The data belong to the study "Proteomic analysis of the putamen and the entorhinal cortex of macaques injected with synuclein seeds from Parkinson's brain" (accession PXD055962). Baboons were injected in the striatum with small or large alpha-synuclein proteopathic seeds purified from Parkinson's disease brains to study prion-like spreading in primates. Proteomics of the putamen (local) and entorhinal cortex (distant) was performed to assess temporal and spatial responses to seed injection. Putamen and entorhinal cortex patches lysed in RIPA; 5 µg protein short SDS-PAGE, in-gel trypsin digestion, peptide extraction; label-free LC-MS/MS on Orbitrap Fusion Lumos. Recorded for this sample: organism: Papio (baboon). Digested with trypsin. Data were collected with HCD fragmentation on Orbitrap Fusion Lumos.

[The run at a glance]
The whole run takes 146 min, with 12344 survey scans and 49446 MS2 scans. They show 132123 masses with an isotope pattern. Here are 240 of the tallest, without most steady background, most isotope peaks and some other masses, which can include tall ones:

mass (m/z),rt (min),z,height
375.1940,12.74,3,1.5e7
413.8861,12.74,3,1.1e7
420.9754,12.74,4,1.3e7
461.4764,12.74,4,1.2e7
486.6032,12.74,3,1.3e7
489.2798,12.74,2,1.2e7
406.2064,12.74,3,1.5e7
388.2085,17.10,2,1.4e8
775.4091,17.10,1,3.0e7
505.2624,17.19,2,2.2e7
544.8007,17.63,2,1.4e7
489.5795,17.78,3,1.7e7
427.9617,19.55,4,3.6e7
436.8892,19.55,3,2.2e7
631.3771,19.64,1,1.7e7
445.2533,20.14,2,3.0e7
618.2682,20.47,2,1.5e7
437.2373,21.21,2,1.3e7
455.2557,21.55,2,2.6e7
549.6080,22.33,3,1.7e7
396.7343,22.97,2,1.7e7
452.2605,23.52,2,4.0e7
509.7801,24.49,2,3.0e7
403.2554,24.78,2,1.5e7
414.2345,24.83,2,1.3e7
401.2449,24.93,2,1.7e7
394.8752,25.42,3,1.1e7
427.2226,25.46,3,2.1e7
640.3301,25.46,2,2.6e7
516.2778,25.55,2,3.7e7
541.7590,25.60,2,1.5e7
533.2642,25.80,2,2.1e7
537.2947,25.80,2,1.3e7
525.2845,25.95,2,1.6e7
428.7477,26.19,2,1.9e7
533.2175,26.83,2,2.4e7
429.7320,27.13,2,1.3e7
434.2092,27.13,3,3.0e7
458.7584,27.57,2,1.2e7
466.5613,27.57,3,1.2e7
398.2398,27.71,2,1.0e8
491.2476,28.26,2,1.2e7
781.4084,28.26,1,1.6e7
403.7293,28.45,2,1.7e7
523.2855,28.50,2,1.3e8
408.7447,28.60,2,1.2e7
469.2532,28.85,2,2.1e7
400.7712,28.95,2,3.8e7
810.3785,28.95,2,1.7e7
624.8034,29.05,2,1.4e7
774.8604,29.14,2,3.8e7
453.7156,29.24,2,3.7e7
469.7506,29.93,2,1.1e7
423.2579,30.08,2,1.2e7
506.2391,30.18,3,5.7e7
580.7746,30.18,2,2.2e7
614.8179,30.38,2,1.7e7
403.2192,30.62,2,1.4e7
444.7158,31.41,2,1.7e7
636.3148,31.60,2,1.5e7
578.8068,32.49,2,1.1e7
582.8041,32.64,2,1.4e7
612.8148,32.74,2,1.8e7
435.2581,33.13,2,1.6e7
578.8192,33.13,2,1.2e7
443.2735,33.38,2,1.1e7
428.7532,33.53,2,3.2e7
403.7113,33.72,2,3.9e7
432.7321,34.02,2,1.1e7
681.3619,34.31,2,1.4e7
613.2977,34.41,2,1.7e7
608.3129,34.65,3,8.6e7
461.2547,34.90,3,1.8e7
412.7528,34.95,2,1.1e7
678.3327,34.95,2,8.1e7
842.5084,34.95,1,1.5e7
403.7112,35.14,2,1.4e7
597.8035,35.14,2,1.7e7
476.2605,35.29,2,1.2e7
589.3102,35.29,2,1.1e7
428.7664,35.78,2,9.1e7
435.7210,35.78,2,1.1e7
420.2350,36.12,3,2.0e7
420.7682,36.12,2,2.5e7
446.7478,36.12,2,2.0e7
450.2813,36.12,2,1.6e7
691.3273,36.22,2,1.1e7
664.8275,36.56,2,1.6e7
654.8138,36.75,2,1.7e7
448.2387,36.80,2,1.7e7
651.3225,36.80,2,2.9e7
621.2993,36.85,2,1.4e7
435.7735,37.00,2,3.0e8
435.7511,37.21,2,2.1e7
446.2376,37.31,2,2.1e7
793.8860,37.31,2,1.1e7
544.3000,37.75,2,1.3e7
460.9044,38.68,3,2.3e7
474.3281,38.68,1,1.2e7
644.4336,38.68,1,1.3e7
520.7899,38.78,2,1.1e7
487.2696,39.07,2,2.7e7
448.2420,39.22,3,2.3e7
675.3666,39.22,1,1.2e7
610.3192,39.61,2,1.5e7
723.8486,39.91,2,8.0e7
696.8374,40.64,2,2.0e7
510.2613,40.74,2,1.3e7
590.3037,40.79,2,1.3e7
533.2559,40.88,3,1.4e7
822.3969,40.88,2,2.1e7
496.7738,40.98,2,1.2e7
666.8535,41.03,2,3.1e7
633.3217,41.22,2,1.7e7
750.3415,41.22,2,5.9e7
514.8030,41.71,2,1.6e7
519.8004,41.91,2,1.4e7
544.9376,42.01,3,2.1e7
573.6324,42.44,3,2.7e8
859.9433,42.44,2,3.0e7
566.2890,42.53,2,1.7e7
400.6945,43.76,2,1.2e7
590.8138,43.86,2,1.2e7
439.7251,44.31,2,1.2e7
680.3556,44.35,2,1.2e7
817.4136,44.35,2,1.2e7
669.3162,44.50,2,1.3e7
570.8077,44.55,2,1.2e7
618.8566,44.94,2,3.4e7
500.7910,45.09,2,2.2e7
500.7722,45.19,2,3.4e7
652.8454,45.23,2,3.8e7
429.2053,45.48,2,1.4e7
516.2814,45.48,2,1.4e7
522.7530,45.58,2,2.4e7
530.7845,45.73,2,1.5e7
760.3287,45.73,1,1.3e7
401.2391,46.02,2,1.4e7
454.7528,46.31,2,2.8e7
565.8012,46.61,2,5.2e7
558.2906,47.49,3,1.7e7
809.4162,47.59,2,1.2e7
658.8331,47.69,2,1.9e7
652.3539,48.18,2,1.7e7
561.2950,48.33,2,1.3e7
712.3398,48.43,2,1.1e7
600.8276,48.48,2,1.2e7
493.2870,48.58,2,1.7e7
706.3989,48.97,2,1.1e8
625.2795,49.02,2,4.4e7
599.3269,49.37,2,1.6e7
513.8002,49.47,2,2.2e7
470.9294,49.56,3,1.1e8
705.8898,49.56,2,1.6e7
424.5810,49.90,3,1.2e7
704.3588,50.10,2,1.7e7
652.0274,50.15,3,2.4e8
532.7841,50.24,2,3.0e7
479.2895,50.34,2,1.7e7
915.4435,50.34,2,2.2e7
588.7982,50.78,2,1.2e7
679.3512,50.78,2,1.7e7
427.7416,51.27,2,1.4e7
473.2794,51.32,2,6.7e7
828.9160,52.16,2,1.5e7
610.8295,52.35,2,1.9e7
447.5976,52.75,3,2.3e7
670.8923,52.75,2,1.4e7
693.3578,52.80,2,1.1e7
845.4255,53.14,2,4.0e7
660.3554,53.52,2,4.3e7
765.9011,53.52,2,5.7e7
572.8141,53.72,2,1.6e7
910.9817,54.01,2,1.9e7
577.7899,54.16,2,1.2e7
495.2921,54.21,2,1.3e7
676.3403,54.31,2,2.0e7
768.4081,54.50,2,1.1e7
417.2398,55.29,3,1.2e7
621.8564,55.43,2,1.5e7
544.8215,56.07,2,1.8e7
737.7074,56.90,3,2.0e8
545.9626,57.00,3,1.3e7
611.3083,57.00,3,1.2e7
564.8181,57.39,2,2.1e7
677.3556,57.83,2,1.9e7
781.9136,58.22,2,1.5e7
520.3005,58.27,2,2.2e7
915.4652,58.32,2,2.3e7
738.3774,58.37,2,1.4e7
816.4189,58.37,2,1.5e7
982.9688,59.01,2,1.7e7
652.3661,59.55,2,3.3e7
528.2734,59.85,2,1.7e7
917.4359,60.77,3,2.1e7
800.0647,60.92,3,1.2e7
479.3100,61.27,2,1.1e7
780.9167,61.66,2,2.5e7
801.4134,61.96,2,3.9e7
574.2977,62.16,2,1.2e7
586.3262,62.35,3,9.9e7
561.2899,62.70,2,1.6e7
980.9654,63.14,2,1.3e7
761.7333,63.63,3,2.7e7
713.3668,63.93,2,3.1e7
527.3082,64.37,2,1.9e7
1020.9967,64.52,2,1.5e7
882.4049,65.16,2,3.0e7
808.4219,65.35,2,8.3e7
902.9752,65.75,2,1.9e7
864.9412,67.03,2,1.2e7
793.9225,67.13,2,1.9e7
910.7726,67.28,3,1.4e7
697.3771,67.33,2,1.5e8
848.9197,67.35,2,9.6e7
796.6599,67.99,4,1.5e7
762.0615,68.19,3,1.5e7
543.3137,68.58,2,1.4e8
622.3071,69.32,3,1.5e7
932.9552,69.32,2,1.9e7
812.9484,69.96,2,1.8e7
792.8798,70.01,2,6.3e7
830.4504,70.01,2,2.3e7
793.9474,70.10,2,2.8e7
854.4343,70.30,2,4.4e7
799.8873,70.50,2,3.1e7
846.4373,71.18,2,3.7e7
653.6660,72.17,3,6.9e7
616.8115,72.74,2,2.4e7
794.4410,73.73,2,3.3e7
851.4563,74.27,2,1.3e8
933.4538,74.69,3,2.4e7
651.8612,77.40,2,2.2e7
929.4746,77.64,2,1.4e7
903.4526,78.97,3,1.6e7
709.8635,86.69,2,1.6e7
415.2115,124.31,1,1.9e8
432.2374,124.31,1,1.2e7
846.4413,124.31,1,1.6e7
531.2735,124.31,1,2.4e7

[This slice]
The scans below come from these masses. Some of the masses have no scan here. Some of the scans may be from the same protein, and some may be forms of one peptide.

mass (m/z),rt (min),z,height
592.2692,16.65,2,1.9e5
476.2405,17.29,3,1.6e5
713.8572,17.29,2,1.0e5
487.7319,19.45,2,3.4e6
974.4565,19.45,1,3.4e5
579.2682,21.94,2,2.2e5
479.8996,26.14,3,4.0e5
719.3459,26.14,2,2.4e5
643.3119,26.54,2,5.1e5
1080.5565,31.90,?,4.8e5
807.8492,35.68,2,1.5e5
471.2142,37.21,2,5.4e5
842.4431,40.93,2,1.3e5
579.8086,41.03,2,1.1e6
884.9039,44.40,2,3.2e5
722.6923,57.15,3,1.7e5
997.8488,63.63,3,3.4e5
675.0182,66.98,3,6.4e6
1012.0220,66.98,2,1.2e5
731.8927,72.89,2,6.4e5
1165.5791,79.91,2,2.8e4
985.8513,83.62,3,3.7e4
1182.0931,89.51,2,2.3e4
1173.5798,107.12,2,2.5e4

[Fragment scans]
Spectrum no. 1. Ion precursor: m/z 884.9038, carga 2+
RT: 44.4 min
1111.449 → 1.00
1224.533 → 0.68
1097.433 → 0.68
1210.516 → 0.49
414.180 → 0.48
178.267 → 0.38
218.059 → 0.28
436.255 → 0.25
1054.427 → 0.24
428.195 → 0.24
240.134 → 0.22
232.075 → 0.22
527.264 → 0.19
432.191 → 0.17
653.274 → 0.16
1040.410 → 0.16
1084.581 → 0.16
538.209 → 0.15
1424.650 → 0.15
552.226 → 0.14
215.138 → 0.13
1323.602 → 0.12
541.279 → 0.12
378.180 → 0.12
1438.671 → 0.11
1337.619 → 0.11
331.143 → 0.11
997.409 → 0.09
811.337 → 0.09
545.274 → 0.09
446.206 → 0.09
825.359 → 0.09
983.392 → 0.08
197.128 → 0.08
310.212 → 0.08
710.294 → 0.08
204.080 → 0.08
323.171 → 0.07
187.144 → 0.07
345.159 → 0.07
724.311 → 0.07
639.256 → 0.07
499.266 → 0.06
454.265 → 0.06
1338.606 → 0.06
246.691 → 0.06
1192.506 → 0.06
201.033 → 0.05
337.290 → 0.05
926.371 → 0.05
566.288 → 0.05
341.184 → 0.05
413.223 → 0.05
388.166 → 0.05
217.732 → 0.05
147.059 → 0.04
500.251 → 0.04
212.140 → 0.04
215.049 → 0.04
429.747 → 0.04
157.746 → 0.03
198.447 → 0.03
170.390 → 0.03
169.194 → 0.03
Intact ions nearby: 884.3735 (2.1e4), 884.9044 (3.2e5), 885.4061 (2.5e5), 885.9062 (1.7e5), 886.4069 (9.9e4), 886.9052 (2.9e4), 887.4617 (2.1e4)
Peptide matches: {"GC(+71.04)ITIIGGGDTATC(+57.02)C(+57.02)AK": 0.75}
Source protein: Phosphoglycerate kinase (A0A2I3MH89, Papio anubis), if the peptide is right
Annotated peaks: y3 +C(+57.02)AK at 378.18 | y4 +C(+57.02) at 538.21 | y5 +T at 639.26 | y6 +A at 710.29 | y7 +T at 811.34 | y8 +D at 926.37 | y9 +G at 983.39 | y10 +G at 1040.41 | y11 +G at 1097.43 | y12 +I at 1210.52 | y13 +I at 1323.60 | y14 +T at 1424.65 | b2 +GC(+71.04) at 232.08 | b3 +I at 345.16 | b4 +T at 446.21 | y12-H2O at 1192.51 | b4-H2O at 428.20 | b5-H2O at 541.28 | a2 at 204.08

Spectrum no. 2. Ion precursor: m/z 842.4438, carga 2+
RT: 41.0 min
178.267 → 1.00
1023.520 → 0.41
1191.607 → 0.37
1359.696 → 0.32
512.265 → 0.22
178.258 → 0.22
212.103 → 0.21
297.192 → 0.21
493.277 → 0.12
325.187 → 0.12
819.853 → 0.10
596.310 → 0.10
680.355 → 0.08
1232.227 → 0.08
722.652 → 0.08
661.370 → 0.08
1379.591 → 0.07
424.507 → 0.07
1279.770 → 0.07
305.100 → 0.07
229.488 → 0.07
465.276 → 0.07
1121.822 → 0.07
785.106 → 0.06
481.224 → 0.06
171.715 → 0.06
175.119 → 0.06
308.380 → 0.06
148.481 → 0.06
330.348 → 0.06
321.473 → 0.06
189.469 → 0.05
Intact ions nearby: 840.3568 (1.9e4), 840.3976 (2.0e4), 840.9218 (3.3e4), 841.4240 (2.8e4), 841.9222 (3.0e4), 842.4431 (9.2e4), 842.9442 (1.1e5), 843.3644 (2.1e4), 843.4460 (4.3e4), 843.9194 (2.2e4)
Peptide matches: {"PGGLPAPAPGPTSSPGPAR": 0.90}
Source protein: Tetratricopeptide repeat domain 9B (TTC9B, A0A8I5NIR5, Papio anubis)
Annotated peaks: y1 +R at 175.12 | y11 at 1023.52 | y11++ at 512.27 | y13 +PA at 1191.61 | y13++ at 596.31 | y15 +PA at 1359.70 | y15++ at 680.36 | b3 +PGG at 212.10 | b4 +L at 325.19 | b6 +PA at 493.28 | b8 +PA at 661.37 | a4 at 297.19

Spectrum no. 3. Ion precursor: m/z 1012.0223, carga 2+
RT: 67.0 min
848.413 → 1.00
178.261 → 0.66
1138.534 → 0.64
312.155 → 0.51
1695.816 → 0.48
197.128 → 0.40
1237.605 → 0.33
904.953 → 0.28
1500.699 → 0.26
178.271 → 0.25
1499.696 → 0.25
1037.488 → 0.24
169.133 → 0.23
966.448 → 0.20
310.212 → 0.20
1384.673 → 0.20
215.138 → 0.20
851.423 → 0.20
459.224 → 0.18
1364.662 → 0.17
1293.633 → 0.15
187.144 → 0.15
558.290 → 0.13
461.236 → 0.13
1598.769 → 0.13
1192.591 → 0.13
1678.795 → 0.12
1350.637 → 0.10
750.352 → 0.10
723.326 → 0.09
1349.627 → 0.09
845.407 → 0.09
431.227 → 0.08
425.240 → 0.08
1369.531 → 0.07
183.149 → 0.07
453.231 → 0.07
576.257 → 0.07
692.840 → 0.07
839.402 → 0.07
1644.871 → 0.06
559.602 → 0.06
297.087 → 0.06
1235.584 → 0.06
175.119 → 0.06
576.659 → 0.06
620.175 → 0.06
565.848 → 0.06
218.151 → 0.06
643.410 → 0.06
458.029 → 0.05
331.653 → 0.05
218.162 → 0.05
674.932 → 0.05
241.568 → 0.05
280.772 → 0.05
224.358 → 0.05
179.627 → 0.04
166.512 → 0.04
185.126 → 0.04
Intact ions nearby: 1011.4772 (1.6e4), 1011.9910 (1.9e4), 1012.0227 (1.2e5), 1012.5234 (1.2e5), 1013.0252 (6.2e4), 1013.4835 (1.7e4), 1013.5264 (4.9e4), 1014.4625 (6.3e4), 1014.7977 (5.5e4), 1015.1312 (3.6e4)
Peptide matches: {"ITLPVDFVTADKFDENAK": 0.99}
Source protein: Phosphoglycerate kinase (A0A2I3MH89, Papio anubis)
Annotated peaks: y2 +AK at 218.15 | y4 +EN at 461.24 | y5 +D at 576.26 | y6 +F at 723.33 | y7 +K at 851.42 | y8 +D at 966.45 | y9 +A at 1037.49 | y10 +T at 1138.53 | y11 +V at 1237.61 | y12 +F at 1384.67 | y12++ at 692.84 | y13 +D at 1499.70 | y13++ at 750.35 | y14 +V at 1598.77 | y15 +P at 1695.82 | y15++ at 848.41 | y16++ +L at 904.95 | b2 +IT at 215.14 | y15-NH3 at 1678.80 | y15-H2O++ at 839.40 | b2-H2O at 197.13 | b3-H2O at 310.21 | a2 at 187.14 | internal-PVD at 312.16 | internal-LPVD at 425.24 | internal-PVDF at 459.22 | internal-PVDFV at 558.29 | y13 isotope at 1500.70

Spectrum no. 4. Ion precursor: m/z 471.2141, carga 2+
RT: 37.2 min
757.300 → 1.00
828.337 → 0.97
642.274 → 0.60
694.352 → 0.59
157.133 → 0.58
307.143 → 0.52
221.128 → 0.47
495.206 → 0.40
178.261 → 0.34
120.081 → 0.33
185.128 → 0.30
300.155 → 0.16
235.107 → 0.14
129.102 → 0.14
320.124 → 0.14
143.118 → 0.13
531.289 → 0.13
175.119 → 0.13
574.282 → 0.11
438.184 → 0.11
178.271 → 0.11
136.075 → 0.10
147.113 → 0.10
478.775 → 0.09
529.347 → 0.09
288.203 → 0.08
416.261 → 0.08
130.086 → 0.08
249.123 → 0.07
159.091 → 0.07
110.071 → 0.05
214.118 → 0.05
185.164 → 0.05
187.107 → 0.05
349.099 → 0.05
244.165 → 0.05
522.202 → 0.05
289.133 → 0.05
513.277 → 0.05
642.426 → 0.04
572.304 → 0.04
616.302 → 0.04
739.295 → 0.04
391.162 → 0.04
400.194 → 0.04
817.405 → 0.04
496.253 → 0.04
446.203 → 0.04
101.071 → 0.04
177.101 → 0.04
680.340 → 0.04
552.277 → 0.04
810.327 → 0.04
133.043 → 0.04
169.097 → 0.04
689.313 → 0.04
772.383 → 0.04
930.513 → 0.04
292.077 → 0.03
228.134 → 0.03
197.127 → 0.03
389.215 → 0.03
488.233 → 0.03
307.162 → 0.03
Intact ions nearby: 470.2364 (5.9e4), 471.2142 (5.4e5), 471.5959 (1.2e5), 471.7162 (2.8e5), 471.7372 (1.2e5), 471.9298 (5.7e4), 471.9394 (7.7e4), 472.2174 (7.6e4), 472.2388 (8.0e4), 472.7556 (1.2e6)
Peptide matches: {"LADFGMC(+57.02)K": 0.50, "IADFGMC(+57.02)K": 0.50}
Source protein: Protein kinase C (PRKCB, A0A8I5MXX9, Papio anubis)
Annotated peaks for the leading candidate: y1 +K at 147.11 | y2 +C(+57.02) at 307.14 | y3 +M at 438.18 | y4 +G at 495.21 | y5 +F at 642.27 | y6 +D at 757.30 | y7 +A at 828.34 | b2 +LA at 185.13 | b3 +D at 300.16 | y1-H2O at 129.10 | y1-NH3 at 130.09 | y2-H2O at 289.13 | y6-H2O at 739.30 | y7-H2O at 810.33 | a2 at 157.13 | internal-MC(+57.02) at 292.08 | internal-DFG at 320.12 | internal-GMC(+57.02) at 349.10 | Imm-F at 120.08 | Imm-C(cam) at 133.04
Apparently also in the isolation window: DFQYVDR (2+), giving y1 at 175.12 | y3 at 389.22 | b3 at 391.16 | y4 at 552.28 | y5 at 680.34

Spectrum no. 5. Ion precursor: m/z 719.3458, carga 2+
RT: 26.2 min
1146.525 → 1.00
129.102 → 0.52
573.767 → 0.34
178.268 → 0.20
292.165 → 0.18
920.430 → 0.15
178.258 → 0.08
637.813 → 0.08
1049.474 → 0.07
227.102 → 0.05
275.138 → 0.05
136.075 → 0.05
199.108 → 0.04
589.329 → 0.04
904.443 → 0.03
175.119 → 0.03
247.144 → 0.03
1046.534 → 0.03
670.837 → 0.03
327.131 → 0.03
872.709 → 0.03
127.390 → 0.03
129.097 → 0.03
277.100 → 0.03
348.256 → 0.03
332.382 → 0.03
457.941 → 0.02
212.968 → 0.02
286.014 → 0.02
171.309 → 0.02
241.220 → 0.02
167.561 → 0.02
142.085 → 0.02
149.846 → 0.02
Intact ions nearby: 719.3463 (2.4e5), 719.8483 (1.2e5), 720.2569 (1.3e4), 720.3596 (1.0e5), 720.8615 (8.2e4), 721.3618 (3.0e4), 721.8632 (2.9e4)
Peptide matches: {"YKPESDELTAER": 0.99}
Source protein: Protein disulfide-isomerase (P4HB, A0A096NTJ3, Papio anubis)
Annotated peaks: y1 +R at 175.12 | y5 at 589.33 | y8 +SDE at 920.43 | y9 +E at 1049.47 | y10 +P at 1146.53 | y10++ at 573.77 | y11++ +K at 637.81 | b2 +YK at 292.17 | b2-NH3 at 275.14 | internal-PE-CO at 199.11 | internal-PE at 227.10 | Imm-Y at 136.08

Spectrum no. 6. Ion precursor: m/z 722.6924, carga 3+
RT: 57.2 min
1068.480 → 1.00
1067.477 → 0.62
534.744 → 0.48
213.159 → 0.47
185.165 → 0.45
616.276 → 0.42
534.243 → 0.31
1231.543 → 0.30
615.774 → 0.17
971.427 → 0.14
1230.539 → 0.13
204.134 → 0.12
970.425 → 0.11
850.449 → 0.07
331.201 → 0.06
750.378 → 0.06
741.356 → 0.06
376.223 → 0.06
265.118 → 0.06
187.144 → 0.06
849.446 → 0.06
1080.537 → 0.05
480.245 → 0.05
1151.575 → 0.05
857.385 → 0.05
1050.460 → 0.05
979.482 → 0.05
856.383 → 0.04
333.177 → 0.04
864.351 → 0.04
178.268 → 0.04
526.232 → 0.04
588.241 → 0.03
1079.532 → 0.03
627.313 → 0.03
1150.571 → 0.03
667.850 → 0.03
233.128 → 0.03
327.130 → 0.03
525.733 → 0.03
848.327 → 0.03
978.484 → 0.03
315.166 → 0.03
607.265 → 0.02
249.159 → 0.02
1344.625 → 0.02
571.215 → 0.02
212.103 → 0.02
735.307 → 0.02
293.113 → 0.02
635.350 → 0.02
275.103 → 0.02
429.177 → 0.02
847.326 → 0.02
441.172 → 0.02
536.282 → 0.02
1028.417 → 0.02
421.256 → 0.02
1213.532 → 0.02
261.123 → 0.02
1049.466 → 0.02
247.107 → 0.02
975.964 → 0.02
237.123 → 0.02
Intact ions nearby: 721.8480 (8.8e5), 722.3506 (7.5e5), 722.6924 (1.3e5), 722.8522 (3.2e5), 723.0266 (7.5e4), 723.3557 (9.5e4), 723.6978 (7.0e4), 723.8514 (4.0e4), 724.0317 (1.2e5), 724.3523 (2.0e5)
Peptide matches: {"TLDGLESDPLEVHEEPLSGK as its M+1 isotope": 0.35}
Source protein: Raftlin, lipid raft linker 1 (RFTN1, A0A096NFD9, Papio anubis), if the peptide is right
Annotated peaks: y2 +GK at 204.13 | y12++ at 667.85 | y18++ at 975.96 | y9-NH3 at 978.48 | a2 at 187.14 | y9-NH3 isotope at 979.48

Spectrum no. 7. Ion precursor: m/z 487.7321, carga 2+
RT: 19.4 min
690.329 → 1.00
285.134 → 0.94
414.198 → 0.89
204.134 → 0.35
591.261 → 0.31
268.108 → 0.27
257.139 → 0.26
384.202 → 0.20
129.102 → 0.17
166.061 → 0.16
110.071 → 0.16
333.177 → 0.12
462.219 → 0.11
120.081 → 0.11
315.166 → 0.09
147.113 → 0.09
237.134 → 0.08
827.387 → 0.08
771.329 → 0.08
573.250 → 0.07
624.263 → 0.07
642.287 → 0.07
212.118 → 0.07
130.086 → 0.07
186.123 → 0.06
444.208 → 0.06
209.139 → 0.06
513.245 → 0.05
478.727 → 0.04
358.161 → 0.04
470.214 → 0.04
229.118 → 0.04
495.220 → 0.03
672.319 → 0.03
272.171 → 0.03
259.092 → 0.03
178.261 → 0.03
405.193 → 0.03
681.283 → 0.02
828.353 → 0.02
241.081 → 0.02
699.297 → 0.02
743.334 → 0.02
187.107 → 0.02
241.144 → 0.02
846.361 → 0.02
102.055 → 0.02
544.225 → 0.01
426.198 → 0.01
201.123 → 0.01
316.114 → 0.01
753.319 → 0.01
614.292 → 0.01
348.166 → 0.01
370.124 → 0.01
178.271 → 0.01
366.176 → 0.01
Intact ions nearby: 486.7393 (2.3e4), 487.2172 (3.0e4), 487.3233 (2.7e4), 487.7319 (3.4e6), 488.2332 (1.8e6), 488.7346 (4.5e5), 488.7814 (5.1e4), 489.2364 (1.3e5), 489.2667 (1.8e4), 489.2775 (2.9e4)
Peptide matches: {"FHVEEEGK": 0.99}
Source protein: Phosphoglycerate kinase (A0A2I3MH89, Papio anubis)
Annotated peaks: y1 +K at 147.11 | y2 +G at 204.13 | y3 +E at 333.18 | y4 +E at 462.22 | y5 +E at 591.26 | y6 +V at 690.33 | y7 +H at 827.39 | y7++ at 414.20 | b2 +FH at 285.13 | b3 +V at 384.20 | b4 +E at 513.25 | b5 +E at 642.29 | b6 +E at 771.33 | b7 +G at 828.35 | y1-H2O at 129.10 | y1-NH3 at 130.09 | y2-H2O at 186.12 | y2-NH3 at 187.11 | y3-H2O at 315.17 | y4-H2O at 444.21 | y5-H2O at 573.25 | y6-H2O at 672.32 | y7-H2O++ at 405.19 | b6-H2O at 753.32 | a2 at 257.14 | a5 at 614.29 | a6 at 743.33 | prec-H2O++ at 478.73 | internal-VE-CO at 201.12 | internal-HV-CO at 209.14 | internal-VE at 229.12 | internal-HV at 237.13 | internal-EE-H2O at 241.08 | internal-EE at 259.09 | internal-EEG at 316.11 | internal-HVE-H2O at 348.17 | internal-VEE at 358.16 | internal-HVE at 366.18 | internal-HVEE at 495.22 | Imm-E at 102.06 | Imm-H at 110.07 | Imm-F at 120.08

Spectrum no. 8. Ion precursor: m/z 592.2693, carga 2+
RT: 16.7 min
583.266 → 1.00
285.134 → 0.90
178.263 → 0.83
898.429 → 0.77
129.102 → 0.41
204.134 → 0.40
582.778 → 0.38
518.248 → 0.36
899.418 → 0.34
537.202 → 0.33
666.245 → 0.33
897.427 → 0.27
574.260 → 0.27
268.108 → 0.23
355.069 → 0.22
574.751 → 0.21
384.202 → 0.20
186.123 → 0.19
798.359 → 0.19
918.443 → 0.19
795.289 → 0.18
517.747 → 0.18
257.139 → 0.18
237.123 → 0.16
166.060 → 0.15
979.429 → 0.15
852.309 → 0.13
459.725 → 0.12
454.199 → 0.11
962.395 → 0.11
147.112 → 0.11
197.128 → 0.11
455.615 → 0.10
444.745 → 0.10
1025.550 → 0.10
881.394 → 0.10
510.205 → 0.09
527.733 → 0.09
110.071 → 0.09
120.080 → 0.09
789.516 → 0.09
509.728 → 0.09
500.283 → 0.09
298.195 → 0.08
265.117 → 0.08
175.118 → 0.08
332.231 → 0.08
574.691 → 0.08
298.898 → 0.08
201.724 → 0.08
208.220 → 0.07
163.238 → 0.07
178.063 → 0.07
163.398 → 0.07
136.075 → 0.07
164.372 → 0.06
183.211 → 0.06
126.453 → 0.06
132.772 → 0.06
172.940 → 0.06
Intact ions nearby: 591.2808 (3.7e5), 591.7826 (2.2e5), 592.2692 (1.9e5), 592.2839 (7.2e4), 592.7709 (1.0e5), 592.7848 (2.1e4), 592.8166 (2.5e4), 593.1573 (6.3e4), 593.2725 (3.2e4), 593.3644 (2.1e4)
Compared with scan 7, this peptide measures about 209.07 Da heavier. Shared peaks include that scan's b2, b3, y1 and y2.
Peptide matches: {"FHVEEEGKGK plus an aluminium ion in place of three protons (+23.958 Da), site not determined": 0.90}
Source protein: Phosphoglycerate kinase (A0A2I3MH89, Papio anubis)
Annotated peaks: y1 +K at 147.11 | y2 +G at 204.13 | y3 +K at 332.23 | b2 +FH at 285.13 | b3 +V at 384.20 | b4 +E(+23.96) at 537.20 | b5 +E at 666.25 | b6 +E at 795.29 | b7 +G at 852.31 | y1-H2O at 129.10 | y2-H2O at 186.12 | y5-H2O at 500.28 | y8-H2O at 881.39 | y9-H2O++ at 509.73 | b8-H2O at 962.40 | a2 at 257.14 | prec-H2O++ at 583.27 | Imm-H at 110.07 | Imm-F at 120.08

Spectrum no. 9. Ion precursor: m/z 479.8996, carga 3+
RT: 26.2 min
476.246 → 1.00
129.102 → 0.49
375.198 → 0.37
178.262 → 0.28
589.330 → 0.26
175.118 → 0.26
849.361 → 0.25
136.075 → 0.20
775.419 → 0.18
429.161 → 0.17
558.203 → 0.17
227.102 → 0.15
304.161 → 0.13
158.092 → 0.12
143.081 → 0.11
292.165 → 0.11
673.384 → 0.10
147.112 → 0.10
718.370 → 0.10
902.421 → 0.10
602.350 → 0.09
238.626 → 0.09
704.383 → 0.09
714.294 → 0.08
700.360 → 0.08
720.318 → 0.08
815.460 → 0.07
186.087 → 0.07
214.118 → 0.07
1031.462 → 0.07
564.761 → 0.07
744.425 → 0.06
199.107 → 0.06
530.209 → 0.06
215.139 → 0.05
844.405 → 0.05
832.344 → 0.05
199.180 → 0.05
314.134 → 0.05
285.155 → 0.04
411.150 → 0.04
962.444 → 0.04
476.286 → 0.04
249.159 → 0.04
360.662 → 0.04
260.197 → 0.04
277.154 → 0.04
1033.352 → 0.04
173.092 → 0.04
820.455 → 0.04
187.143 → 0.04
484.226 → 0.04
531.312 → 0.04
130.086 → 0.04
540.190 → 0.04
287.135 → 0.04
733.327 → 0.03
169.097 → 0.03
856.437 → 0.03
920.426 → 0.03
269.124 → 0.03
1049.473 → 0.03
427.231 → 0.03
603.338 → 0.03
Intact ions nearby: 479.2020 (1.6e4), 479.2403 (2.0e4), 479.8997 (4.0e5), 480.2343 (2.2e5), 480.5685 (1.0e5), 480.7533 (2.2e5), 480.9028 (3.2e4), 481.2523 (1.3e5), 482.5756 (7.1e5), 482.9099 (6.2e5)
The same neutral mass as scan 5, in a different charge state and at about the same time. The peaks in common include scan 5's b2, y1, y5, y8 and y9.
Peptide matches: {"YKPESDELTAER": 0.95}
Source protein: Protein disulfide-isomerase (P4HB, A0A096NTJ3, Papio anubis)
Annotated peaks: y1 +R at 175.12 | y2 +E at 304.16 | y3 +A at 375.20 | y4 +T at 476.25 | y4++ at 238.63 | y5 +L at 589.33 | y6 +E at 718.37 | y8 +SD at 920.43 | y9 +E at 1049.47 | b2 +YK at 292.17 | b6 at 720.32 | b6++ at 360.66 | b7 +E at 849.36 | b8 +L at 962.44 | y1-NH3 at 158.09 | y2-NH3 at 287.14 | y6-H2O at 700.36 | y8-H2O at 902.42 | y9-H2O at 1031.46 | y10-H2O++ at 564.76 | internal-TA at 173.09 | internal-LT-CO at 187.14 | internal-PE-CO at 199.11 | internal-LT at 215.14 | internal-PE at 227.10 | internal-PES at 314.13 | internal-PESD at 429.16 | internal-PESDE at 558.20 | Imm-Y at 136.08
Apparently also in the isolation window: AAAAAAALEAK (2+), giving b2 at 143.08 | y1 at 147.11 | b3 at 214.12 | b4 at 285.16 | b6 at 427.23 | y5 at 531.31 | y6 at 602.35 | y7 at 673.38 | y8 at 744.43 | y9 at 815.46

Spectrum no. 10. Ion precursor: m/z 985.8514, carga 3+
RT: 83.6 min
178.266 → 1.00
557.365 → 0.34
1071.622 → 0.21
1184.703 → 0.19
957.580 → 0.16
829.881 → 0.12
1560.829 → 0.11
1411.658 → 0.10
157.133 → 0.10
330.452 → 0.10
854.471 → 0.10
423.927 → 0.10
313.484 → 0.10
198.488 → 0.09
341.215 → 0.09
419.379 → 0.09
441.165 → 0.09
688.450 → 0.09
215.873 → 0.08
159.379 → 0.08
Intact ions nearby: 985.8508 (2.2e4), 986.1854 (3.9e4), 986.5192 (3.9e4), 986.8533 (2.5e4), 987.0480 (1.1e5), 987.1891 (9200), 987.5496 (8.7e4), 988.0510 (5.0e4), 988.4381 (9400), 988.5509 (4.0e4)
Peptide matches: {"ALGNIC(+57.02)YDSHSLQAQLINMGVIPTLVK": 0.60}
Source protein: a variant or close relative of Rap1 GTPase-GDP dissociation stimulator 1 (RAP1GDS1, A0A096N2B1, Papio anubis), if the peptide is right
Annotated peaks: y5 at 557.37 | y9 at 957.58 | y10 +N at 1071.62 | y11 +I at 1184.70 | b15++ at 829.88 | a2 at 157.13 | internal-LIN at 341.22

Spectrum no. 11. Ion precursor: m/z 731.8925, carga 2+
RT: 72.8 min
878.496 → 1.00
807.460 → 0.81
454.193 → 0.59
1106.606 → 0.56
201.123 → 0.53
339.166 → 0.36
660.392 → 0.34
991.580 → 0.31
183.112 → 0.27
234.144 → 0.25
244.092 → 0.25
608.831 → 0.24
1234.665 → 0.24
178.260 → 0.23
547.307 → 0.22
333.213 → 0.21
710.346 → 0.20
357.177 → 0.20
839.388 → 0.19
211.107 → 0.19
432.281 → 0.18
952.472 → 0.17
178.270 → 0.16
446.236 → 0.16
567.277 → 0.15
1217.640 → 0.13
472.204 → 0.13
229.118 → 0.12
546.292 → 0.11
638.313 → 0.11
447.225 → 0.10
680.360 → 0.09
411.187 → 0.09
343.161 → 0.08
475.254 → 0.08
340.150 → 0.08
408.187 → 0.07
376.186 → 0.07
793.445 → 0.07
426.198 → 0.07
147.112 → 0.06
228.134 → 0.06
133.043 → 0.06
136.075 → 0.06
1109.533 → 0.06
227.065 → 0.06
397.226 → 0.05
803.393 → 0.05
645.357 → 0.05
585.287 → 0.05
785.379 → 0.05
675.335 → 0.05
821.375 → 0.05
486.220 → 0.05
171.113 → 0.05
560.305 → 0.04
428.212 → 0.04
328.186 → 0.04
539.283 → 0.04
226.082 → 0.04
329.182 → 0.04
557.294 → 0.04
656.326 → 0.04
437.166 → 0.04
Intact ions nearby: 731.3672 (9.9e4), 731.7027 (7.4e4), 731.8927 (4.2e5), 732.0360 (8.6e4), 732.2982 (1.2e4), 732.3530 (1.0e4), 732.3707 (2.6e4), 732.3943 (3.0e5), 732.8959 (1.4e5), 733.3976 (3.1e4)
Peptide matches: {"EVQDLAFLDVVSK": 0.99}
Source protein: Rap1 GTPase-GDP dissociation stimulator 1 (RAP1GDS1, A0A096N2B1, Papio anubis)
Annotated peaks: y1 +K at 147.11 | y2 +S at 234.14 | y3 +V at 333.21 | y4 +V at 432.28 | y5 +D at 547.31 | y6 +L at 660.39 | y7 +F at 807.46 | y8 +A at 878.50 | y9 +L at 991.58 | y10 +D at 1106.61 | y11 +Q at 1234.67 | b2 +EV at 229.12 | b3 +Q at 357.18 | b4 +D at 472.20 | b5 +L at 585.29 | b6 +A at 656.33 | b7 +F at 803.39 | y11-NH3 at 1217.64 | y11-H2O++ at 608.83 | b2-H2O at 211.11 | b3-H2O at 339.17 | b3-NH3 at 340.15 | b4-H2O at 454.19 | b5-H2O at 567.28 | b6-H2O at 638.31 | b7-H2O at 785.38 | a2 at 201.12 | a3 at 329.18 | a5 at 557.29 | internal-VQ at 228.13 | internal-QD at 244.09 | internal-LDV at 328.19 | internal-VQD at 343.16 | internal-FLD at 376.19 | internal-QDLA at 428.21 | internal-DLAF at 447.23 | internal-FLDV at 475.25

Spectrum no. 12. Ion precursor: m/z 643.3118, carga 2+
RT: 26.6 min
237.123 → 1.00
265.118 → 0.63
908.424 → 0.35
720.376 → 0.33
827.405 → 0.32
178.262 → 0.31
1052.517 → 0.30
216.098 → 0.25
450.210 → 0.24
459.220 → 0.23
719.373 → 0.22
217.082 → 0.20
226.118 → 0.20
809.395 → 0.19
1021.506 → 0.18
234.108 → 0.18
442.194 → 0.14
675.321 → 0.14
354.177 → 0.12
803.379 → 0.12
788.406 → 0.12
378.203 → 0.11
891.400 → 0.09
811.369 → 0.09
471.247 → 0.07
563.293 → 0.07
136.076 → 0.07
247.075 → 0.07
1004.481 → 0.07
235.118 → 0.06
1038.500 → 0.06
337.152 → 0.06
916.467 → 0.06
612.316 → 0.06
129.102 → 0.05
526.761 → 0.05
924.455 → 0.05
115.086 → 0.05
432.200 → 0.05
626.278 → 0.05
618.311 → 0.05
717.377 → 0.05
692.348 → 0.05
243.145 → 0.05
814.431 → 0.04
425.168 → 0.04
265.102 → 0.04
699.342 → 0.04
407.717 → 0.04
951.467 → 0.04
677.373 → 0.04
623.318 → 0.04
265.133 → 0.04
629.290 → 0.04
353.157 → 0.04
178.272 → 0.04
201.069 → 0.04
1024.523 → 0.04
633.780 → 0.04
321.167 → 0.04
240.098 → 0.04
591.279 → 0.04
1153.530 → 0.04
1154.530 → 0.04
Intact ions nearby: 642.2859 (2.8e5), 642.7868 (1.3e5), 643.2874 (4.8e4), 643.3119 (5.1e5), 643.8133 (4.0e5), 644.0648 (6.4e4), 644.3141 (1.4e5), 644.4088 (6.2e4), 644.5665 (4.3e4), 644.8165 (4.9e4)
Peptide matches: {"TYLPHSQPQQS": 0.99}
Source protein: ATP synthase complex subunit 8 (ATP8, K9MUQ4, Papio anubis)
Annotated peaks: y2 +QS at 234.11 | y4 +PQ at 459.22 | y7 +HSQ at 811.37 | y8 +P at 908.42 | y9 +L at 1021.51 | b2 +TY at 265.12 | b3 +L at 378.20 | b5 +PH at 612.32 | b6 +S at 699.34 | b7 +Q at 827.41 | b8 +P at 924.46 | b9 +Q at 1052.52 | b9++ at 526.76 | y2-H2O at 216.10 | y2-NH3 at 217.08 | y4-NH3 at 442.19 | y8-NH3 at 891.40 | y9-NH3 at 1004.48 | b7-H2O at 809.40 | a2 at 237.12 | a9 at 1024.52 | internal-QP at 226.12 | internal-PH at 235.12 | internal-HSQ at 353.16 | internal-QPQ at 354.18 | internal-PHSQ at 450.21 | internal-PHSQPQ at 675.32 | Imm-Y at 136.08

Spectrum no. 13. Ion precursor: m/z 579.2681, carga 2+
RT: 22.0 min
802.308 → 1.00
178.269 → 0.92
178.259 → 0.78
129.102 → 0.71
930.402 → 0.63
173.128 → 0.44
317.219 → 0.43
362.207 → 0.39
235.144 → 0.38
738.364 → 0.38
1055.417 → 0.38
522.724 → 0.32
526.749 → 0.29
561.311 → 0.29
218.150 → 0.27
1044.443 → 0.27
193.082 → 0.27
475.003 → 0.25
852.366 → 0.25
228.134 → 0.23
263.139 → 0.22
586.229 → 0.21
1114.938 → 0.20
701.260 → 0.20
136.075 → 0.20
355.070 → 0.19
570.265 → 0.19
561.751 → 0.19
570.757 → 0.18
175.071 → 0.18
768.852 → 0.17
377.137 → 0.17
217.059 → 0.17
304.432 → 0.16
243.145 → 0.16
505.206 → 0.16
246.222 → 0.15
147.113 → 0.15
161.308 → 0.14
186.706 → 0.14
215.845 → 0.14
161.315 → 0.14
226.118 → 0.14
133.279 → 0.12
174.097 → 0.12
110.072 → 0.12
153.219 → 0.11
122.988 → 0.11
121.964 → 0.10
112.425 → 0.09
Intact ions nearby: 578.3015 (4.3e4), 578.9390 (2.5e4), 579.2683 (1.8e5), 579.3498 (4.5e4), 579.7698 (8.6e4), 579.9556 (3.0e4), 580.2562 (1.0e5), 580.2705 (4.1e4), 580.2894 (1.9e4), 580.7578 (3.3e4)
Peptide matches: {"LNKTDEEISS + a sodium ion in place of a proton (+21.982 Da) (site open)": 0.90}
Source protein: Syntaxin-binding protein 1 (STXBP1, A0A2I3MJQ0, Papio anubis)
Annotated peaks: y2 +SS at 193.08 | y5 +E(+21.98)EI at 586.23 | y6 +D at 701.26 | y7 +T at 802.31 | y8 +K at 930.40 | y9 +N at 1044.44 | y9++ at 522.72 | b2 +LN at 228.13 | b7 at 852.37 | b9++ +IS at 526.75 | y2-H2O at 175.07 | prec-H2O++ at 570.27 | prec-NH3++ at 570.76

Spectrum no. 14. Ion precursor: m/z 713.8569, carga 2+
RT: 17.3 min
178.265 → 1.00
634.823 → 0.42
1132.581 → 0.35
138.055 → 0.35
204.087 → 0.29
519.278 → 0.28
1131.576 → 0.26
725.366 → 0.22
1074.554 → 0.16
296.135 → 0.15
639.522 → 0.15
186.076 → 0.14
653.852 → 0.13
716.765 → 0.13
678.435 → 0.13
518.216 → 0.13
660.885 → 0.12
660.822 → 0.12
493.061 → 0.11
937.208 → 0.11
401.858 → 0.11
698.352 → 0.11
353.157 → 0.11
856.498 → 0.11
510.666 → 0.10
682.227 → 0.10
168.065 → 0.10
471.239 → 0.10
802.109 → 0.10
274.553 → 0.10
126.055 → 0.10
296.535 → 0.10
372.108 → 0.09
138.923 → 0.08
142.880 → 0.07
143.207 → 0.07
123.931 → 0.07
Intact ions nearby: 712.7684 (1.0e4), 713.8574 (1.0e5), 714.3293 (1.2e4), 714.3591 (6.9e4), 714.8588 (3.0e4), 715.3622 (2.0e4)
Peptide matches: {"SAHGYIAAHPSSTK": 0.90}
Source protein: Serine/threonine-protein kinase PAK 3 (PAK3, A0A2I3LTI6, Papio anubis)
Annotated peaks: y5 at 519.28 | y10 at 1074.55 | y11 +G at 1131.58 | y12++ +H at 634.82 | b3 +SAH at 296.14 | b4 +G at 353.16 | y11 isotope at 1132.58

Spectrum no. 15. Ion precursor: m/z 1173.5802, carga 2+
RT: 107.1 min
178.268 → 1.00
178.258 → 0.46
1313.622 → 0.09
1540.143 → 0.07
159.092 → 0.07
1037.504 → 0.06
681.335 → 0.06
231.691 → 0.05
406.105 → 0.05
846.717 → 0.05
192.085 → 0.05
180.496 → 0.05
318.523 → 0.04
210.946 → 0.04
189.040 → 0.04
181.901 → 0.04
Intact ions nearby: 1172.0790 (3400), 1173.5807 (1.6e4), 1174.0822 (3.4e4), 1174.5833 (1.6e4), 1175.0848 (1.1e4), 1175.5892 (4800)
Peptide matches: {"(-17.03)-QIVWNGPVGVFEWEAFAQGTK": 0.60}
Source protein: Phosphoglycerate kinase (A0A2I3MH89, Papio anubis), if the peptide is right
Annotated peaks: y9 at 1037.50 | y11 +FE at 1313.62 | b6 at 681.34 | Imm-W at 159.09

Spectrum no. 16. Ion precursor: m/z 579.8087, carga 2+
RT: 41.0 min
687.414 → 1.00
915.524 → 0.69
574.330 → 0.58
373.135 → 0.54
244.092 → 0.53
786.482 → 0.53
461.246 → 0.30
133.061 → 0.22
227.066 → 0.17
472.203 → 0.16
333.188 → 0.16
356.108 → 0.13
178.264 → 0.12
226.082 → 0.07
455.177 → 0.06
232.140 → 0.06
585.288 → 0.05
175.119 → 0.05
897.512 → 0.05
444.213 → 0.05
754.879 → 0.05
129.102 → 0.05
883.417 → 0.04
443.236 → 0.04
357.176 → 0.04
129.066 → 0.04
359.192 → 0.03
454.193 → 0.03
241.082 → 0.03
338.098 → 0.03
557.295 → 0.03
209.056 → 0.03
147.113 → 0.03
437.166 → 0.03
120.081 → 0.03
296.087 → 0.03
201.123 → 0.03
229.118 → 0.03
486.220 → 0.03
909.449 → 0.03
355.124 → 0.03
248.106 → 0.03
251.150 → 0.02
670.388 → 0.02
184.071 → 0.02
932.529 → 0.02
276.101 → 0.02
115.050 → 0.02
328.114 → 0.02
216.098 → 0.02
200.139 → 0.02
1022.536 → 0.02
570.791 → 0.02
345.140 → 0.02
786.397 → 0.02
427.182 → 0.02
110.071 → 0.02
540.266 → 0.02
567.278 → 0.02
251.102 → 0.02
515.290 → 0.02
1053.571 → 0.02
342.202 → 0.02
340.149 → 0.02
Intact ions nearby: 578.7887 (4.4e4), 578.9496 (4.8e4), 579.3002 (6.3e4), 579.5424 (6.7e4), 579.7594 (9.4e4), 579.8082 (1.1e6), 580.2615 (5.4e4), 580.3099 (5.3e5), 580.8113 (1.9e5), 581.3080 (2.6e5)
Peptide matches: {"DQEVLLQTGR": 0.99}
Source protein: Rap1 GTPase-GDP dissociation stimulator 1 (RAP1GDS1, A0A096N2B1, Papio anubis)
Annotated peaks: y1 +R at 175.12 | y2 +G at 232.14 | y3 +T at 333.19 | y4 +Q at 461.25 | y5 +L at 574.33 | y6 +L at 687.41 | y7 +V at 786.48 | y8 +E at 915.52 | b2 +DQ at 244.09 | b3 +E at 373.14 | b4 +V at 472.20 | b5 +L at 585.29 | y4-H2O at 443.24 | y6-NH3 at 670.39 | y8-H2O at 897.51 | b2-H2O at 226.08 | b2-NH3 at 227.07 | b3-H2O at 355.12 | b3-NH3 at 356.11 | b4-H2O at 454.19 | b4-NH3 at 455.18 | b5-H2O at 567.28 | a2 at 216.10 | a3 at 345.14 | a5 at 557.30 | internal-EV-CO at 201.12 | internal-EV at 229.12 | internal-EVL at 342.20 | internal-QEV at 357.18

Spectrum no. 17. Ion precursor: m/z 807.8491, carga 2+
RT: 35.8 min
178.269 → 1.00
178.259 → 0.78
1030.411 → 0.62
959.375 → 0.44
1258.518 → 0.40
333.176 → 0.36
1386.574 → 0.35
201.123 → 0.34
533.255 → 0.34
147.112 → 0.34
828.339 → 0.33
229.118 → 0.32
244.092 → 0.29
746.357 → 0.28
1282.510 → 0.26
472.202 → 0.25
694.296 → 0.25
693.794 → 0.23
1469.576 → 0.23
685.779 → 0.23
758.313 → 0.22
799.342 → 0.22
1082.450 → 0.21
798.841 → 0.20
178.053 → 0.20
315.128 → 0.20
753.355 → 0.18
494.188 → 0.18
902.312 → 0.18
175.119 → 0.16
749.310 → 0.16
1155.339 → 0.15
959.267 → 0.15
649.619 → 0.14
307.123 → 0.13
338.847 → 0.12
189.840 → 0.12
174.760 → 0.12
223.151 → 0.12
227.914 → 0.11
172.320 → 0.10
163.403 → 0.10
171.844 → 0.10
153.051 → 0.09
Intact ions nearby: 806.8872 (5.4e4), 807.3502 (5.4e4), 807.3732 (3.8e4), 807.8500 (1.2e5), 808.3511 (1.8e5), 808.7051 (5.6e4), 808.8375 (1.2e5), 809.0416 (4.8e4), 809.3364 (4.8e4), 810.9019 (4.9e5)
Peptide matches: {"VEQDLAMGTDAEGEK and a sodium ion in place of a proton (+21.982 Da), position not fixed by the fragments": 0.90}
Source protein: Syntaxin-binding protein 1 (STXBP1, A0A2I3MJQ0, Papio anubis)
Annotated peaks: y1 +K at 147.11 | y3 +GE at 333.18 | y5 +AE at 533.26 | y8 +GTD(+21.98) at 828.34 | y9 +M at 959.38 | y10 +A at 1030.41 | y12 +DL at 1258.52 | y13 +Q at 1386.57 | y13++ at 693.79 | y14++ +E at 758.31 | b2 +VE at 229.12 | b4 +QD at 472.20 | b10 at 1082.45 | b12 +AE at 1282.51 | y14-H2O++ at 749.31 | a2 at 201.12 | prec-H2O++ at 798.84 | prec-NH3++ at 799.34 | internal-QD at 244.09 | y13++ isotope at 694.30

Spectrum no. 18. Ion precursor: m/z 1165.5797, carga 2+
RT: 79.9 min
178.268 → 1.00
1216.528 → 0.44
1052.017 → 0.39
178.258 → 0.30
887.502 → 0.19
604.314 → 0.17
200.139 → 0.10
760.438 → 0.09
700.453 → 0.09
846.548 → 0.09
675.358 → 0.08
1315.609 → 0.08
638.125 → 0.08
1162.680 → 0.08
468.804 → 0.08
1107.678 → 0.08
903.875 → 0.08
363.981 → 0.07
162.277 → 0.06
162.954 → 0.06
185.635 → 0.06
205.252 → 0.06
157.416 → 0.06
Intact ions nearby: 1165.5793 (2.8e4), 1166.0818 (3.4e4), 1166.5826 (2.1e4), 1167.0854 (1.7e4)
Peptide matches: {"NIPPYFVALVPQDEELDDQK": 0.60}
Source protein: X-ray repair cross-complementing protein 6 (XRCC6, A0A096NKB5, Papio anubis), if the peptide is right
Annotated peaks: y10 at 1216.53 | y11 +V at 1315.61 | y18++ at 1052.02 | a2 at 200.14 | internal-PPYFV at 604.31

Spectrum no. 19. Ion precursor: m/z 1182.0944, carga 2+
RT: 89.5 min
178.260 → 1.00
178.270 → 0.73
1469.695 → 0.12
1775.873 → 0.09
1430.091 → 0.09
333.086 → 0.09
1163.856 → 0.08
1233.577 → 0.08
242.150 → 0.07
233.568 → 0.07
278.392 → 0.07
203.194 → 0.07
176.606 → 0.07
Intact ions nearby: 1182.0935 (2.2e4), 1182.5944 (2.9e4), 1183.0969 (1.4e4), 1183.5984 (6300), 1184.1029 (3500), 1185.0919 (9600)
Peptide matches: {"QIVWNGPVGVFEWEAFAQGTK": 0.60}
Source protein: Phosphoglycerate kinase (A0A2I3MH89, Papio anubis), if the peptide is right
Annotated peaks: y13 at 1469.70 | b2 +QI at 242.15

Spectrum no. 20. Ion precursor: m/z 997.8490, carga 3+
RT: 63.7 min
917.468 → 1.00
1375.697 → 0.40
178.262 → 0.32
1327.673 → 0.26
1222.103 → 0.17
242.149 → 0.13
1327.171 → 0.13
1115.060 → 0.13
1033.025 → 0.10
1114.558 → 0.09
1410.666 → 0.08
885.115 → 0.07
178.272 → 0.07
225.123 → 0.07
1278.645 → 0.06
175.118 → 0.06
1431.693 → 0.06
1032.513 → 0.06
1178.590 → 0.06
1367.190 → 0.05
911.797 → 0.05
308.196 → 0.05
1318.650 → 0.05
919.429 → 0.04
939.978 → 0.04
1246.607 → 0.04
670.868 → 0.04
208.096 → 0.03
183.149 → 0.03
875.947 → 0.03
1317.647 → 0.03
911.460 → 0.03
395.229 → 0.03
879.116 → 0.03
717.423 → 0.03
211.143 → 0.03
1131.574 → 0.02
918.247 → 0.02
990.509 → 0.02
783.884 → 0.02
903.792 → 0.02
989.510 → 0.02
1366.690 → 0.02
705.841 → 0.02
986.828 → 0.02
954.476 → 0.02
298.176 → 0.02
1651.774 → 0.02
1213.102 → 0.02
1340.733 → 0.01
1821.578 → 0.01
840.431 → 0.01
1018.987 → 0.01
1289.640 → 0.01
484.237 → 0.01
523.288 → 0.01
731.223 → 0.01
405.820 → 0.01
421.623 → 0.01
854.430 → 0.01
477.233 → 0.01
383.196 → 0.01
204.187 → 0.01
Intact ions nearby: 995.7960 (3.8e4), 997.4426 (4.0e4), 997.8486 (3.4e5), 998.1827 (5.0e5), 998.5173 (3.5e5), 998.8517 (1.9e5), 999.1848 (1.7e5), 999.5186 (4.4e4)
Peptide matches: {"LQPPLSQYSVQALRPGSC(+57.02)YEVSVSAVR": 0.99}
Source protein: Tenascin-R (TNR, A0A096NDK5, Papio anubis)
Annotated peaks: y1 +R at 175.12 | y7 at 717.42 | y13 at 1410.67 | y13++ at 705.84 | y14++ +R at 783.88 | y15++ +L at 840.43 | y16++ +A at 875.95 | y17++ +Q at 939.98 | y18++ +V at 989.51 | y19++ +S at 1033.03 | y20++ +Y at 1114.56 | y21++ +Q at 1178.59 | y22++ +S at 1222.10 | y23++ +L at 1278.65 | y24++ +P at 1327.17 | y24+++ at 885.12 | y25++ +P at 1375.70 | y25+++ at 917.47 | b2 +LQ at 242.15 | y22-H2O++ at 1213.10 | y24-NH3++ at 1318.65 | y25-H2O++ at 1366.69 | y25-NH3++ at 1367.19 | b2-NH3 at 225.12 | internal-PLS at 298.18 | internal-PPL at 308.20 | internal-PPLS at 395.23 | internal-PPLSQ at 523.29 | y20++ isotope at 1115.06 | y24++ isotope at 1327.67

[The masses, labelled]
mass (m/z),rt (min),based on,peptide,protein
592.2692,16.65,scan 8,FHVEEEGKGK with an aluminium ion in place of three protons (+23.958 Da) (unlocalised),Phosphoglycerate kinase (A0A2I3MH89)
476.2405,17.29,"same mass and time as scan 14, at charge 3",SAHGYIAAHPSSTK,PAK3
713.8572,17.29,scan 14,SAHGYIAAHPSSTK,PAK3
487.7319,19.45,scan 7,FHVEEEGK,Phosphoglycerate kinase (A0A2I3MH89)
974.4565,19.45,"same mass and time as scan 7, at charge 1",FHVEEEGK,Phosphoglycerate kinase (A0A2I3MH89)
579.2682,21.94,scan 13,LNKTDEEISS with a sodium ion in place of a proton (+21.982 Da); the site is not settled,STXBP1
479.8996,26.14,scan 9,YKPESDELTAER,P4HB
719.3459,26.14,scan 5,YKPESDELTAER,P4HB
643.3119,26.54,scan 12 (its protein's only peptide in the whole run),TYLPHSQPQQS,ATP8 (rests on one peptide)
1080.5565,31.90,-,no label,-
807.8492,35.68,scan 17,VEQDLAMGTDAEGEK with a sodium ion in place of a proton (+21.982 Da); the site is not settled,STXBP1
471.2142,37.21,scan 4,LADFGMC(+57.02)K (I or L uncertain),PRKCB
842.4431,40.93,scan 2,PGGLPAPAPGPTSSPGPAR,TTC9B
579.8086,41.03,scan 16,DQEVLLQTGR,RAP1GDS1
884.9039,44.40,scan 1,GC(+71.04)ITIIGGGDTATC(+57.02)C(+57.02)AK (uncertain),"Phosphoglycerate kinase (A0A2I3MH89), if the peptide is right"
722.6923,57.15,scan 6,TLDGLESDPLEVHEEPLSGK as its M+1 isotope (only a guess),"RFTN1, if the peptide is right"
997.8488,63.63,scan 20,LQPPLSQYSVQALRPGSC(+57.02)YEVSVSAVR,TNR
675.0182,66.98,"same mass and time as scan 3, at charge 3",ITLPVDFVTADKFDENAK,Phosphoglycerate kinase (A0A2I3MH89)
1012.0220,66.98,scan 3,ITLPVDFVTADKFDENAK,Phosphoglycerate kinase (A0A2I3MH89)
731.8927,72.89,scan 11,EVQDLAFLDVVSK,RAP1GDS1
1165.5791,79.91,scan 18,NIPPYFVALVPQDEELDDQK (uncertain),"XRCC6, if the peptide is right"
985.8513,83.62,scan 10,ALGNIC(+57.02)YDSHSLQAQLINMGVIPTLVK (uncertain),"a variant or close relative of RAP1GDS1, if the peptide is right"
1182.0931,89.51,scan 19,QIVWNGPVGVFEWEAFAQGTK (uncertain),"Phosphoglycerate kinase (A0A2I3MH89), if the peptide is right"
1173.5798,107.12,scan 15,(-17.03)-QIVWNGPVGVFEWEAFAQGTK (uncertain),"Phosphoglycerate kinase (A0A2I3MH89), if the peptide is right"

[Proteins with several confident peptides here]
- Scans 3, 7 and 8: 3 peptides of Phosphoglycerate kinase (A0A2I3MH89, Papio anubis). These scans cover residues 124-133 and 280-297 of its 417 residues. Scans 1, 15 and 19 may belong here too.
- Scans 11 and 16: 2 peptides of Rap1 GTPase-GDP dissociation stimulator 1 (RAP1GDS1, A0A096N2B1, Papio anubis). These scans cover residues 102-111 and 581-593 of its 617 residues. Scan 10 may belong here too.
- Scans 13 and 17: 2 peptides of Syntaxin-binding protein 1 (STXBP1, A0A2I3MJQ0, Papio anubis). These scans cover residues 368-382 and 585-594 of its 594 residues.